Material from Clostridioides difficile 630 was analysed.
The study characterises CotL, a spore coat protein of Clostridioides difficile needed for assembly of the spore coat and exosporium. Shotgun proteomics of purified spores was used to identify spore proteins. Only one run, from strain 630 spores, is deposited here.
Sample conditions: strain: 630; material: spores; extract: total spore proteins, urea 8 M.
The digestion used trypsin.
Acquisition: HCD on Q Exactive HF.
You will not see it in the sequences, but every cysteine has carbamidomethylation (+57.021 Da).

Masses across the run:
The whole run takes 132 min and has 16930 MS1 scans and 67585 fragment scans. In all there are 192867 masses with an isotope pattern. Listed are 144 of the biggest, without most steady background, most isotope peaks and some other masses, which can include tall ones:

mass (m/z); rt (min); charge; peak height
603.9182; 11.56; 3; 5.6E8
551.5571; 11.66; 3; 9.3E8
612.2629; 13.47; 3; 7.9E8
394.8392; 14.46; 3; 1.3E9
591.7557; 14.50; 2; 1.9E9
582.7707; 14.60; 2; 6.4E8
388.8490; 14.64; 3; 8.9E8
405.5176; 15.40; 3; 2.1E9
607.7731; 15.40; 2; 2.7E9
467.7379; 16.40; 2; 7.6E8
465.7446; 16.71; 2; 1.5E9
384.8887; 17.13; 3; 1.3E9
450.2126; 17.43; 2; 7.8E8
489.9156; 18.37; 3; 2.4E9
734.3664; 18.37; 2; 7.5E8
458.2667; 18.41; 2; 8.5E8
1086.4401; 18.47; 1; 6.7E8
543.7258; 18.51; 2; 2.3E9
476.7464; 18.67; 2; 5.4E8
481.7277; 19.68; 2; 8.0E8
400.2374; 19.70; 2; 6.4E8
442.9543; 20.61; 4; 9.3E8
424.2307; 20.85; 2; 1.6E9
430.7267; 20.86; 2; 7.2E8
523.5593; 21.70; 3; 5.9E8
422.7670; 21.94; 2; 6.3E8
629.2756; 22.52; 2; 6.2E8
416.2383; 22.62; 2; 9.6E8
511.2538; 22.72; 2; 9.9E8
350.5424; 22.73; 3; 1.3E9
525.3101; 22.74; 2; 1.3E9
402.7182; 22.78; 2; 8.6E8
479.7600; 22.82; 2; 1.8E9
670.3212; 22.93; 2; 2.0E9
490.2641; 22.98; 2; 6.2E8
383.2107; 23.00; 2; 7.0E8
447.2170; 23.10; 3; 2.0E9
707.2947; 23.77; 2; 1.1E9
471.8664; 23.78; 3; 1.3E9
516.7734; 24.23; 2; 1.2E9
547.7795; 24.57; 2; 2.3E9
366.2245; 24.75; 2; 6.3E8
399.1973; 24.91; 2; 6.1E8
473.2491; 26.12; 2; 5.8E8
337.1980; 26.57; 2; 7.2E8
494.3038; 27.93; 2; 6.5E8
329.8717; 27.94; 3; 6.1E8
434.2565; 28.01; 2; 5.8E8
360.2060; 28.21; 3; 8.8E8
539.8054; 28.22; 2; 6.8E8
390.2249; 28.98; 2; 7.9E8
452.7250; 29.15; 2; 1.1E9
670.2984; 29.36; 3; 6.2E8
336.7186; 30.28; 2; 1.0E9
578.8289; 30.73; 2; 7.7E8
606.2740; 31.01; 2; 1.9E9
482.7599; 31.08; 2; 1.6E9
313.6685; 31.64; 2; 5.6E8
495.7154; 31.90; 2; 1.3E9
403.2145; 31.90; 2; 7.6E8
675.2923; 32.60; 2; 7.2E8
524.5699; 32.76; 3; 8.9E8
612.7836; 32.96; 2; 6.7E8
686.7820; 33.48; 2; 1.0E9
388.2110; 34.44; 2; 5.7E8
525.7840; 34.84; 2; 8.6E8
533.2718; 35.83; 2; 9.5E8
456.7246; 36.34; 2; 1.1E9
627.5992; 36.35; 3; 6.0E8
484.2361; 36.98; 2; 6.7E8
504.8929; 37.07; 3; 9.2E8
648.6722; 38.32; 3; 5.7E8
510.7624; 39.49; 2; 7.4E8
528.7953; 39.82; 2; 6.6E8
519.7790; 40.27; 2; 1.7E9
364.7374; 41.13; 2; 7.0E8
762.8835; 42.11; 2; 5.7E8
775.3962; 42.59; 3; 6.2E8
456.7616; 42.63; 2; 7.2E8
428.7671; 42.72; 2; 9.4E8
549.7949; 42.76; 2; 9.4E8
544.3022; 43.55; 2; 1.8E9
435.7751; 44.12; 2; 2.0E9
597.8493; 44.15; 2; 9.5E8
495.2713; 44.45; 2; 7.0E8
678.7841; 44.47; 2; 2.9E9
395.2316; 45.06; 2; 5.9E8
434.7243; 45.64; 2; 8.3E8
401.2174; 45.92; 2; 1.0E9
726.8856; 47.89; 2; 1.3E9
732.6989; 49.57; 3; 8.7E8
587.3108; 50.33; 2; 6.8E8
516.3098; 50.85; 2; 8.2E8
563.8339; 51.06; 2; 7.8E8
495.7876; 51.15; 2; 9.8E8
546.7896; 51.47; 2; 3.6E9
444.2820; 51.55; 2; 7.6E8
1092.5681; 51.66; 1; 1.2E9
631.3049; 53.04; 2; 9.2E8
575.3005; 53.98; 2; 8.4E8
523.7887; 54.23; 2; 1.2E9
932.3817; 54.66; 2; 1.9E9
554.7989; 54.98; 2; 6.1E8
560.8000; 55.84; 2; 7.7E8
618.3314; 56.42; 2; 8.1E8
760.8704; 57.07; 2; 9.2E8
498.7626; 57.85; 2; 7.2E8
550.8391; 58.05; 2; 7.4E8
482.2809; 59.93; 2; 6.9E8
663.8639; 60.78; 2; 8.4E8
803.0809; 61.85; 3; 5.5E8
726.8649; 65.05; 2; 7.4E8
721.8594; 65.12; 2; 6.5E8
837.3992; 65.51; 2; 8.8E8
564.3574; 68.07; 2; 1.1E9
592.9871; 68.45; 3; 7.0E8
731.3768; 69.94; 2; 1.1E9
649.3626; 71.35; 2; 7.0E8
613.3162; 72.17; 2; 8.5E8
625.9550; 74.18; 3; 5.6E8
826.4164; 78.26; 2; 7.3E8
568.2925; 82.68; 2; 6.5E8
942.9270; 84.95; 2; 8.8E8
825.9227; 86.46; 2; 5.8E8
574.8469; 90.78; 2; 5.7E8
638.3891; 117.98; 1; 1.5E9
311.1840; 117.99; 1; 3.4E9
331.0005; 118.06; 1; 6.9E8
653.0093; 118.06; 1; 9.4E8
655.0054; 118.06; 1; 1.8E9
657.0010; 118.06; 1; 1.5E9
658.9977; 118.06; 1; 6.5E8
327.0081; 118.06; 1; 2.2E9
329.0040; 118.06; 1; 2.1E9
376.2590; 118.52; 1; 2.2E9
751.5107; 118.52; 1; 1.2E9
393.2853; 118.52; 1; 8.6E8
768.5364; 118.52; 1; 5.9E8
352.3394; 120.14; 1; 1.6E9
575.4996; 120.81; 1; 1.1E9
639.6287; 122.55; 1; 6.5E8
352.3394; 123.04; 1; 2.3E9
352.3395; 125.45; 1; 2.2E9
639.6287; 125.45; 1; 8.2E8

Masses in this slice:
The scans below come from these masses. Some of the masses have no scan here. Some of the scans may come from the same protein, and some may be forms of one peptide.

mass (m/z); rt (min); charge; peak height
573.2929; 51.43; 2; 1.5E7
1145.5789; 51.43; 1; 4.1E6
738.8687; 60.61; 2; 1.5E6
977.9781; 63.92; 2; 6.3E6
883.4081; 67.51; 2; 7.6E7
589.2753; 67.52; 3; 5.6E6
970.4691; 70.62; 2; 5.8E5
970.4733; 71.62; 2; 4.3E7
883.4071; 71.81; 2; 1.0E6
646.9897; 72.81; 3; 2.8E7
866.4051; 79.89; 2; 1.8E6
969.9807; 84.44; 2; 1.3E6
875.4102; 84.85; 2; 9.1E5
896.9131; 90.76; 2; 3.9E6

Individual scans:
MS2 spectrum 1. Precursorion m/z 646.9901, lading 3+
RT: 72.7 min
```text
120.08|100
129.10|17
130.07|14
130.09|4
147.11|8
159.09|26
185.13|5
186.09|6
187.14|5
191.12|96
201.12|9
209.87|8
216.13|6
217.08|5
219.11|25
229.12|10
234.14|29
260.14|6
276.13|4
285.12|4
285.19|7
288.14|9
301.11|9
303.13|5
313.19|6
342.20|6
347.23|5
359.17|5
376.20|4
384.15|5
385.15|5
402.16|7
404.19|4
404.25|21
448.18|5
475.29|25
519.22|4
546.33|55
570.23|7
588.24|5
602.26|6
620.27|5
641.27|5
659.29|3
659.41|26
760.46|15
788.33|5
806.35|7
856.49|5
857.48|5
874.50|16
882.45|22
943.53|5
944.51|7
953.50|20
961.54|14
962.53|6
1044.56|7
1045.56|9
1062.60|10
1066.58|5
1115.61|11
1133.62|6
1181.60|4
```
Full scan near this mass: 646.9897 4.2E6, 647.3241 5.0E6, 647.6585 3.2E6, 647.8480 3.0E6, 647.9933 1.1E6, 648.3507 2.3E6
Fragment ions: 147.11 (y1); 234.14 (y2); 347.23 (y3); 404.25 (y4); 475.29 (y5); 546.33 (y6); 659.41 (y7); 760.46 (y8); 874.50 (y9); 961.54 (y10); 1133.62 (y12); 219.11 (b2); 276.13 (b3); 404.19 (b5); 519.22 (b6); 620.27 (b7); 806.35 (b8); 129.10 (y1-H2O); 130.09 (y1-NH3); 216.13 (y2-H2O); 856.49 (y9-H2O); 857.48 (y9-NH3); 943.53 (y10-H2O); 944.51 (y10-NH3); 1044.56 (y11-H2O); 1045.56 (y11-NH3); 1115.61 (y12-H2O); 602.26 (b7-H2O); 788.33 (b8-H2O); 191.12 (a2); 376.20 (a5); 185.13 (int. IA); 186.09 (int. GGA); 201.12 (int. IS); 217.08 (int. DT); 260.14 (int. TW-CO); 285.12 (int. TSN-H2O); 288.14 (int. TW); 301.11 (int. GGAD); 303.13 (int. TSN); 313.19 (int. IAAG); 359.17 (int. TWA); 120.08 (immonium F); 159.09 (immonium W)
Top candidate: AFGGADTWATSNTIAAGISK [0.99]
Another precursor seems to contribute: IDIAGTVDSIYK/2 at m/z 647.85, with 229.12 (b2); 342.20 (b3); 882.45 (y8); 953.50 (y9); 1066.58 (y10)

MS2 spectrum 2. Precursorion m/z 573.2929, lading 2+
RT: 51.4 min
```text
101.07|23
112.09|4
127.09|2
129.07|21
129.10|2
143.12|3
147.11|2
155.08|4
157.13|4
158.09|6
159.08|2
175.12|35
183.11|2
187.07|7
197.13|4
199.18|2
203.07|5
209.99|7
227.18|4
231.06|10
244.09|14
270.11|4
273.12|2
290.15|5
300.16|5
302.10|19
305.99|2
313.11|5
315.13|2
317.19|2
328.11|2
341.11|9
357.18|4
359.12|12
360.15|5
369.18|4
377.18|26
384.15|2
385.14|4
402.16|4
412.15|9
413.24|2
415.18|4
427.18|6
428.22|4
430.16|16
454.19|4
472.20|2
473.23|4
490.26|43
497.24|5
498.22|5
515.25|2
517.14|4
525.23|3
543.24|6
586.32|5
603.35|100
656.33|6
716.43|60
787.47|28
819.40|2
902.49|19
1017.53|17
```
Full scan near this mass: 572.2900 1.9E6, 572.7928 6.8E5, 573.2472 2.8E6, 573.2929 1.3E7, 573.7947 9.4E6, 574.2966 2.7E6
Fragment ions: 175.12 (y1); 290.15 (y2); 377.18 (y3); 490.26 (y4); 603.35 (y5); 716.43 (y6); 787.47 (y7); 902.49 (y8); 1017.53 (y9); 129.07 (b2); 244.09 (b3); 359.12 (b4); 430.16 (b5); 543.24 (b6); 158.09 (y1-NH3); 273.12 (y2-NH3); 360.15 (y3-NH3); 473.23 (y4-NH3); 586.32 (y5-NH3); 341.11 (b4-H2O); 412.15 (b5-H2O); 525.23 (b6-H2O); 101.07 (a2); 402.16 (a5); 515.25 (a6); 159.08 (int. AD-CO); 187.07 (int. AD); 199.18 (int. IL-CO); 203.07 (int. SD); 227.18 (int. IL); 231.06 (int. DD); 300.16 (int. DAI); 302.10 (int. ADD); 413.24 (int. DAIL); 415.18 (int. DDAI); 112.09 (immonium R-NH3)
Top candidate: GADDAILLSDR [0.99]

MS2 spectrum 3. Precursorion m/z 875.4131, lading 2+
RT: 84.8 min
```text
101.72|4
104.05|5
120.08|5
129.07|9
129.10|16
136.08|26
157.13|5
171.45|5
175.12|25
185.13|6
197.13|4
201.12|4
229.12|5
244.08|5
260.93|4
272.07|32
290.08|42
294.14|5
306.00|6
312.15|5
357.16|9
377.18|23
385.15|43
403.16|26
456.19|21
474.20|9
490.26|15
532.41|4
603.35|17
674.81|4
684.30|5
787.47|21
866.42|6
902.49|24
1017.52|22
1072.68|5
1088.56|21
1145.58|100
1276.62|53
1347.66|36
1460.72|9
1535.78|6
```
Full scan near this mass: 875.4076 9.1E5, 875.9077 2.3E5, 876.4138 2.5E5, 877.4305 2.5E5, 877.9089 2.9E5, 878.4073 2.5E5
Against scan 2, this peptide measures about 604.24 Da heavier. Recurring here: scan 2's y1, y3, y4, y5, y7, y8 and y9.
Fragment ions: 175.12 (y1); 377.18 (y3); 490.26 (y4); 603.35 (y5); 787.47 (y7); 902.49 (y8); 1017.52 (y9); 1088.56 (y10); 1145.58 (y11); 1276.62 (y12); 1347.66 (y13); 290.08 (b2); 403.16 (b3); 474.20 (b4); 272.07 (b2-H2O); 385.15 (b3-H2O); 456.19 (b4-H2O); 129.07 (int. GA); 157.13 (int. LA-CO); 185.13 (int. LA); 201.12 (int. LS); 104.05 (immonium M)
Top candidate: ECLAMGADDAILLSDR [0.99]

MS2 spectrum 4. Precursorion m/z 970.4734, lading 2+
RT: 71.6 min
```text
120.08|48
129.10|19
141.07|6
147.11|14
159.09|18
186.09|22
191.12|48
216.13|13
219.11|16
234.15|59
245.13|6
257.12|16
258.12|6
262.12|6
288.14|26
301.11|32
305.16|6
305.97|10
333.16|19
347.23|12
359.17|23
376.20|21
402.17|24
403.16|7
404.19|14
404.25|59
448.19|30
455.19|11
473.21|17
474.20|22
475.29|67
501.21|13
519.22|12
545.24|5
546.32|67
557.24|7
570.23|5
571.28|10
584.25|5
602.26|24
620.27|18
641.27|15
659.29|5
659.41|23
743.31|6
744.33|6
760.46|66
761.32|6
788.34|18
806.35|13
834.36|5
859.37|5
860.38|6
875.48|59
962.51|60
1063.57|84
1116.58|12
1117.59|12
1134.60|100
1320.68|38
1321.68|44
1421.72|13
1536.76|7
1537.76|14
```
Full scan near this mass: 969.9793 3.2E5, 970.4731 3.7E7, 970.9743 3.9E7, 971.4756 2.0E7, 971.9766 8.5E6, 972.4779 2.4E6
Compared with scan 1, the neutral mass is about 0.98 Da heavier. Recurring here: scan 1's y1, y2, y3, y4, y5, y6, y7 and y8. Shifted by that mass: that scan's y9 to 875.48, y10 to 962.51, y12 to 1134.60.
Fragment ions: 147.11 (y1); 234.15 (y2); 347.23 (y3); 404.25 (y4); 475.29 (y5); 546.32 (y6); 659.41 (y7); 760.46 (y8); 875.48 (y9); 962.51 (y10); 1063.57 (y11); 1134.60 (y12); 1320.68 (y13); 1421.72 (y14); 1536.76 (y15); 219.11 (b2); 333.16 (b4); 404.19 (b5); 519.22 (b6); 620.27 (b7); 806.35 (b8); 129.10 (y1-H2O); 216.13 (y2-H2O); 258.12 (b3-H2O); 501.21 (b6-H2O); 602.26 (b7-H2O); 788.34 (b8-H2O); 859.37 (b9-H2O); 191.12 (a2); 305.16 (a4); 376.20 (a5); 186.09 (int. GGA); 262.12 (int. FGG); 288.14 (int. TW); 301.11 (int. GGAD); 359.17 (int. TWA); 403.16 (int. DTW); 120.08 (immonium F); 159.09 (immonium W); 860.38 (b9-H2O iso1); 1321.68 (y13 iso1)
Top candidate: AFGGADTWATSN(deam)TIAAGISK [0.99]

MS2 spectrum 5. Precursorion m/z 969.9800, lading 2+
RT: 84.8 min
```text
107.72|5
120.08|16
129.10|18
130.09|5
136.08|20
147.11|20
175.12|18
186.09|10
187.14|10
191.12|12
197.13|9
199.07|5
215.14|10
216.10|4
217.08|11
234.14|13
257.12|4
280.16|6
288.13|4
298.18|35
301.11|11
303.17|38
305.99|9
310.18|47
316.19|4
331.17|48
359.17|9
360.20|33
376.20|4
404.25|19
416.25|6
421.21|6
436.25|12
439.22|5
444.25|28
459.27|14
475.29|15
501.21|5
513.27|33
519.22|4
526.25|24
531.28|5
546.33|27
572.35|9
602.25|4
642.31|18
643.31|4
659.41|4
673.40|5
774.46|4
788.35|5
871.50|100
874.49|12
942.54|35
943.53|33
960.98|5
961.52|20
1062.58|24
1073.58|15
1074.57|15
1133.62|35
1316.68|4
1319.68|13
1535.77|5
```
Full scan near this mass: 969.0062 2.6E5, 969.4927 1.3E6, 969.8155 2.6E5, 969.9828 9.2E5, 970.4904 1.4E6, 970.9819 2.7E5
Same neutral mass as scan 1, in a different charge state, but 12 min later. Shared peaks include that scan's y2, y4, y5, y6, y7, y9, y10 and y12.
Fragment ions: 147.11 (y1); 234.14 (y2); 404.25 (y4); 475.29 (y5); 546.33 (y6); 659.41 (y7); 874.49 (y9); 961.52 (y10); 1062.58 (y11); 1133.62 (y12); 1319.68 (y13); 1535.77 (y15); 519.22 (b6); 129.10 (y1-H2O); 130.09 (y1-NH3); 943.53 (y10-H2O); 501.21 (b6-H2O); 602.25 (b7-H2O); 788.35 (b8-H2O); 191.12 (a2); 960.98 (prec-H2O²⁺); 186.09 (int. GGA); 301.11 (int. GGAD); 359.17 (int. TWA); 120.08 (immonium F)
Top candidate: AFGGADTWATSNTIAAGISK [0.99]

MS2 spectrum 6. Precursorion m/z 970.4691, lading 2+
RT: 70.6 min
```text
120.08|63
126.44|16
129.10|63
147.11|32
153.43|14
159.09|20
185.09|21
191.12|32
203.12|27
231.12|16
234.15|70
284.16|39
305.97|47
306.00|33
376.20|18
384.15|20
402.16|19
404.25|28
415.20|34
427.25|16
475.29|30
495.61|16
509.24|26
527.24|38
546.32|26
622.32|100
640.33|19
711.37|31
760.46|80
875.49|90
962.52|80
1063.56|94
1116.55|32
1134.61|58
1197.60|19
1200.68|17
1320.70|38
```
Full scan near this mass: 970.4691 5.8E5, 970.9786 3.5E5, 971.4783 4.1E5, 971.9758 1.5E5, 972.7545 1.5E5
The same precursor as scan 4. Shared peaks include that scan's y5, y6, y8, y9, y10, y11, y12 and y13.
Fragment ions: 147.11 (y1); 234.15 (y2); 404.25 (y4); 475.29 (y5); 546.32 (y6); 760.46 (y8); 875.49 (y9); 962.52 (y10); 1063.56 (y11); 1134.61 (y12); 1320.70 (y13); 711.37 (y14²⁺); 129.10 (y1-H2O); 191.12 (a2); 120.08 (immonium F); 159.09 (immonium W)
Top candidate: AFGGADTWATSN(deam)TIAAGISK [0.99]

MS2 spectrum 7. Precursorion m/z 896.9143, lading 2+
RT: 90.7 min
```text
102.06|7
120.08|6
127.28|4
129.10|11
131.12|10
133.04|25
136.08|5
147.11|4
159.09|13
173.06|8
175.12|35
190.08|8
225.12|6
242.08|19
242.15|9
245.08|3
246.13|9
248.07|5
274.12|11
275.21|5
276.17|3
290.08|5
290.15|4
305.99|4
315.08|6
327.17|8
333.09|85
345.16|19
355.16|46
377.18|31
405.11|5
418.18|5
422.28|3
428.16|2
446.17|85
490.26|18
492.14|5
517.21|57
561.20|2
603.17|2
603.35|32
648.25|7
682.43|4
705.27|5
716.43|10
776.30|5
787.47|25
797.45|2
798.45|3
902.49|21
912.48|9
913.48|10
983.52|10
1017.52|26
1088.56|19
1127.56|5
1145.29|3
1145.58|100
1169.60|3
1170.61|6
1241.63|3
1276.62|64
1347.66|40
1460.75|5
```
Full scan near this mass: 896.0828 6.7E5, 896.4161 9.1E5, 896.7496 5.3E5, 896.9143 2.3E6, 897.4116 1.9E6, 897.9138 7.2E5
Relative to scan 3, this peptide measures about 43.00 Da heavier. Recurring here: scan 3's y5, y7, y8, y9, y10, y11, y12 and y13. Moved by the same mass: that scan's b2 to 333.09, b3 to 446.17, b4 to 517.21.
Fragment ions: 175.12 (y1); 290.15 (y2); 377.18 (y3); 490.26 (y4); 603.35 (y5); 716.43 (y6); 787.47 (y7); 902.49 (y8); 1017.52 (y9); 1088.56 (y10); 1145.58 (y11); 1276.62 (y12); 1347.66 (y13); 1460.75 (y14); 173.06 (b1); 333.09 (b2); 446.17 (b3); 517.21 (b4); 648.25 (b5); 705.27 (b6); 776.30 (b7); 1127.56 (y11-H2O); 315.08 (b2-H2O); 428.16 (b3-H2O); 418.18 (a3); 246.13 (int. CL-CO); 274.12 (int. CL); 345.16 (int. CLA); 102.06 (immonium E); 133.04 (immonium C(cam))
Top candidate: (carb)-ECLAMGADDAILLSDR [0.90]

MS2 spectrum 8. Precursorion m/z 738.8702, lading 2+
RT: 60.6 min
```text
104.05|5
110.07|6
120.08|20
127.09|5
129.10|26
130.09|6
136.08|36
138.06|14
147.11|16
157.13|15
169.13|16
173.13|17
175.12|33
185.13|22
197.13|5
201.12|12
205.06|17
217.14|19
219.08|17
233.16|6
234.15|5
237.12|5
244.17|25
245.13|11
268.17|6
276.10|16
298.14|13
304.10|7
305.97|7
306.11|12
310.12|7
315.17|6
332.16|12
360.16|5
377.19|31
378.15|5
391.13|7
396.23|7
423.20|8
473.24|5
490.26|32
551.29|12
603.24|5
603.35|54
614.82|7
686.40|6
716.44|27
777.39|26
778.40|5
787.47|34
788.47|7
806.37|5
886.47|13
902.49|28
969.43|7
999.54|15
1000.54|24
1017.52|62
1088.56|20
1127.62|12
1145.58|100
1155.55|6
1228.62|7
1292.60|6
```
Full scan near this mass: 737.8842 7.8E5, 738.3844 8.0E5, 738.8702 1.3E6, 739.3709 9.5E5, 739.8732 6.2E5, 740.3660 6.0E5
Against scan 3, the neutral mass is about 273.09 Da lighter. Recurring here: that scan's y1, y4, y5, y7, y8, y9, y10 and y11.
Fragment ions: 175.12 (y1); 490.26 (y4); 603.35 (y5); 716.44 (y6); 787.47 (y7); 902.49 (y8); 1017.52 (y9); 1088.56 (y10); 1145.58 (y11); 1292.60 (y12); 185.13 (b2); 332.16 (b3); 360.16 (y3-NH3); 473.24 (y4-NH3); 1228.62 (y12-CH4SO); 268.17 (b3-CH4SO); 396.23 (b5-CH4SO); 157.13 (a2); 173.13 (int. LS-CO); 201.12 (int. LS); 205.06 (int. M(ox)G); 219.08 (int. AM(ox)); 276.10 (int. AM(ox)G); 391.13 (int. M(ox)GAD); 104.05 (immonium M)
Top candidate: LAM(ox)GADDAILLSDR [0.99]

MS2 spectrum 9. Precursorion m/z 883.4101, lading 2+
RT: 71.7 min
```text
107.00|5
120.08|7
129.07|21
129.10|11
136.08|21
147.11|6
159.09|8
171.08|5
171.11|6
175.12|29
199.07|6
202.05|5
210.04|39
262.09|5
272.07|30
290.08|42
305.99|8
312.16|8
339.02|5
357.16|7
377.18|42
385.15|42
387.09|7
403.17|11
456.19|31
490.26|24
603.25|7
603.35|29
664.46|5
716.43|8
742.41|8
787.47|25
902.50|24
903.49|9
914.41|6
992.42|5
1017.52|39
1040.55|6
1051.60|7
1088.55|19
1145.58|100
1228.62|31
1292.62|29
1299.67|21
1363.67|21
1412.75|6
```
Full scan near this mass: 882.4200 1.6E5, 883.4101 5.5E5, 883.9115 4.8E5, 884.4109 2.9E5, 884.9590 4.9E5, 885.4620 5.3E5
Relative to scan 3, the neutral mass is about 15.99 Da heavier. Recurring here: scan 3's y3, y4, y5, y7, y8, y9, y10 and y11. Shifted by that mass: scan 3's y12 to 1292.62, y13 to 1363.67.
Fragment ions: 175.12 (y1); 377.18 (y3); 490.26 (y4); 603.35 (y5); 716.43 (y6); 787.47 (y7); 902.50 (y8); 1017.52 (y9); 1088.55 (y10); 1145.58 (y11); 1292.62 (y12); 1363.67 (y13); 290.08 (b2); 403.17 (b3); 1228.62 (y12-CH4SO); 1299.67 (y13-CH4SO); 272.07 (b2-H2O); 385.15 (b3-H2O); 456.19 (b4-H2O); 262.09 (a2); 129.07 (int. GA)
Top candidate: ECLAM(ox)GADDAILLSDR [0.99]

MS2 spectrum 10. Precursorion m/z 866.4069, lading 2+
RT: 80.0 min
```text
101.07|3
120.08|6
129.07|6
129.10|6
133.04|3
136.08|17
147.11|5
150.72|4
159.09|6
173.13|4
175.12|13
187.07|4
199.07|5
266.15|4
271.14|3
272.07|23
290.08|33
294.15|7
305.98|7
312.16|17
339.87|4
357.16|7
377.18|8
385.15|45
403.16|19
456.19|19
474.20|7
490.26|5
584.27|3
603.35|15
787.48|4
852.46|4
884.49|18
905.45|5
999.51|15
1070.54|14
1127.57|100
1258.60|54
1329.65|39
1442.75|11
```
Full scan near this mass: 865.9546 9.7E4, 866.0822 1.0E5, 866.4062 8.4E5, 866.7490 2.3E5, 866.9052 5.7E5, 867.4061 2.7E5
Compared with scan 3, the neutral mass is about 18.01 Da lighter. The peaks in common include scan 3's b2, b3, b4, y1, y3, y4, y5 and y7. Moved by the same mass: scan 3's y8 to 884.49, y9 to 999.51, y10 to 1070.54, y11 to 1127.57, y12 to 1258.60.
Fragment ions: 175.12 (y1); 377.18 (y3); 490.26 (y4); 603.35 (y5); 787.48 (y7); 884.49 (y8); 999.51 (y9); 1070.54 (y10); 1127.57 (y11); 1258.60 (y12); 1329.65 (y13); 1442.75 (y14); 290.08 (b2); 403.16 (b3); 474.20 (b4); 272.07 (b2-H2O); 385.15 (b3-H2O); 456.19 (b4-H2O); 101.07 (int. GA-CO); 129.07 (int. GA); 187.07 (int. AD); 133.04 (immonium C(cam))
Top candidate: ECLAMGADD(-h2o)AILLSDR [0.90]

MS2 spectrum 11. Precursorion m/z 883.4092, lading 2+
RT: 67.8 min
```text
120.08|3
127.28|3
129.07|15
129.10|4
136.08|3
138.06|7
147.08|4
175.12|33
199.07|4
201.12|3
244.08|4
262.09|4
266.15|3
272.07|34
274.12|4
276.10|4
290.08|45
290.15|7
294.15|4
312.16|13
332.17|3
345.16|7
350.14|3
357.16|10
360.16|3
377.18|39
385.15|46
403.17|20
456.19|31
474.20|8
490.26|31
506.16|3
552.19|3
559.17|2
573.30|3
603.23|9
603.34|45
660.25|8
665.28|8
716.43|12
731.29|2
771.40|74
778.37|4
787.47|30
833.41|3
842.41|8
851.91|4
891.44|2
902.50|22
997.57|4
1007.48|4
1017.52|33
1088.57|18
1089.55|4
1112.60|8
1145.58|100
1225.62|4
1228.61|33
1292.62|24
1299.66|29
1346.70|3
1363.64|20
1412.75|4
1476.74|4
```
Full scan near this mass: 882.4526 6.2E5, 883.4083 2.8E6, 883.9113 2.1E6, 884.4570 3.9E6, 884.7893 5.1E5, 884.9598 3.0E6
The same precursor as scan 9, but 4 min earlier. The peaks in common include that scan's y6, y7, y8, y9, y10, y11, y12 and y13.
Fragment ions: 175.12 (y1); 290.15 (y2); 377.18 (y3); 490.26 (y4); 603.34 (y5); 716.43 (y6); 787.47 (y7); 902.50 (y8); 1017.52 (y9); 1088.57 (y10); 1145.58 (y11); 573.30 (y11²⁺); 1292.62 (y12); 1363.64 (y13); 1476.74 (y14); 290.08 (b2); 403.17 (b3); 474.20 (b4); 360.16 (y3-NH3); 1228.61 (y12-CH4SO); 1299.66 (y13-CH4SO); 1412.75 (y14-CH4SO); 272.07 (b2-H2O); 385.15 (b3-H2O); 456.19 (b4-H2O); 603.23 (b5-H2O); 660.25 (b6-H2O); 731.29 (b7-H2O); 262.09 (a2); 129.07 (int. GA); 201.12 (int. LS); 274.12 (int. CL); 276.10 (int. AM(ox)G); 332.17 (int. LAM(ox)); 345.16 (int. CLA)
Top candidate: ECLAM(ox)GADDAILLSDR [0.99]

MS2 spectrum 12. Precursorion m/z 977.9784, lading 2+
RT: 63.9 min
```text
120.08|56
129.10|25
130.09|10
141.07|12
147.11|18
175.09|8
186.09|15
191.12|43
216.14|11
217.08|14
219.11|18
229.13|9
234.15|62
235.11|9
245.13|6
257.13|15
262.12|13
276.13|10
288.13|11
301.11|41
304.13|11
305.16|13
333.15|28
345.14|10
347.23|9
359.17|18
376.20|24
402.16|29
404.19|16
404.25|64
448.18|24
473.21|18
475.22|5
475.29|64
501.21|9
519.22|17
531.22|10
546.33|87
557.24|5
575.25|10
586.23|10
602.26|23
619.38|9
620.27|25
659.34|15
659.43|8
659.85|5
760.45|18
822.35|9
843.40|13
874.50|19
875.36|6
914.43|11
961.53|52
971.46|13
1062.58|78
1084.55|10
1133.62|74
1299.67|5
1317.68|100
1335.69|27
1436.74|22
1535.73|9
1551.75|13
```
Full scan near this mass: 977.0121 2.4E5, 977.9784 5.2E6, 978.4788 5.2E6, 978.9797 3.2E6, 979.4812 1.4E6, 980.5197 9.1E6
Relative to scan 1, the neutral mass is about 15.99 Da heavier. The peaks in common include scan 1's y3, y4, y5, y6, y8, y9, y10 and y12. Moved by the same mass: scan 1's b8 to 822.35.
Fragment ions: 147.11 (y1); 234.15 (y2); 347.23 (y3); 404.25 (y4); 475.29 (y5); 546.33 (y6); 760.45 (y8); 874.50 (y9); 961.53 (y10); 1062.58 (y11); 1133.62 (y12); 1335.69 (y13); 1436.74 (y14); 1551.75 (y15); 219.11 (b2); 276.13 (b3); 333.15 (b4); 404.19 (b5); 519.22 (b6); 620.27 (b7); 822.35 (b8); 129.10 (y1-H2O); 130.09 (y1-NH3); 216.14 (y2-H2O); 1317.68 (y13-H2O); 501.21 (b6-H2O); 602.26 (b7-H2O); 191.12 (a2); 305.16 (a4); 376.20 (a5); 186.09 (int. GGA); 217.08 (int. DT); 262.12 (int. FGG); 301.11 (int. GGAD); 304.13 (int. TW(ox)); 120.08 (immonium F)
Top candidate: AFGGADTW(ox)ATSNTIAAGISK [0.90]

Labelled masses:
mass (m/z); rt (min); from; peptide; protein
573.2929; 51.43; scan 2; GADDAILLSDR; etfB1
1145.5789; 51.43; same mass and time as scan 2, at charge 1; GADDAILLSDR; etfB1
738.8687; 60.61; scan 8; LAM(ox)GADDAILLSDR; etfB1
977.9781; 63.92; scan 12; AFGGADTW(ox)ATSNTIAAGISK; etfB1
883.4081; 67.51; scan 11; ECLAM(ox)GADDAILLSDR; etfB1
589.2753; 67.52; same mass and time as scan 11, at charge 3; ECLAM(ox)GADDAILLSDR; etfB1
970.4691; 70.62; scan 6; AFGGADTWATSN(deam)TIAAGISK; etfB1
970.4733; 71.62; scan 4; AFGGADTWATSN(deam)TIAAGISK; etfB1
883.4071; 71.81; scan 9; ECLAM(ox)GADDAILLSDR; etfB1
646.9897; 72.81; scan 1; AFGGADTWATSNTIAAGISK; etfB1
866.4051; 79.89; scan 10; ECLAMGADD(-h2o)AILLSDR; etfB1
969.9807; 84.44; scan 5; AFGGADTWATSNTIAAGISK; etfB1
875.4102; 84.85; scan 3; ECLAMGADDAILLSDR; etfB1
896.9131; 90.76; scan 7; (carb)-ECLAMGADDAILLSDR; etfB1

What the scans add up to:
- Scans 1, 2, 3, 4, 5, 6, 7, 8, 9, 10, 11 and 12: 4 peptides of Electron transfer flavoprotein small subunit (etfB1, Q188I4). These scans cover residues 73-108 of its 261 residues.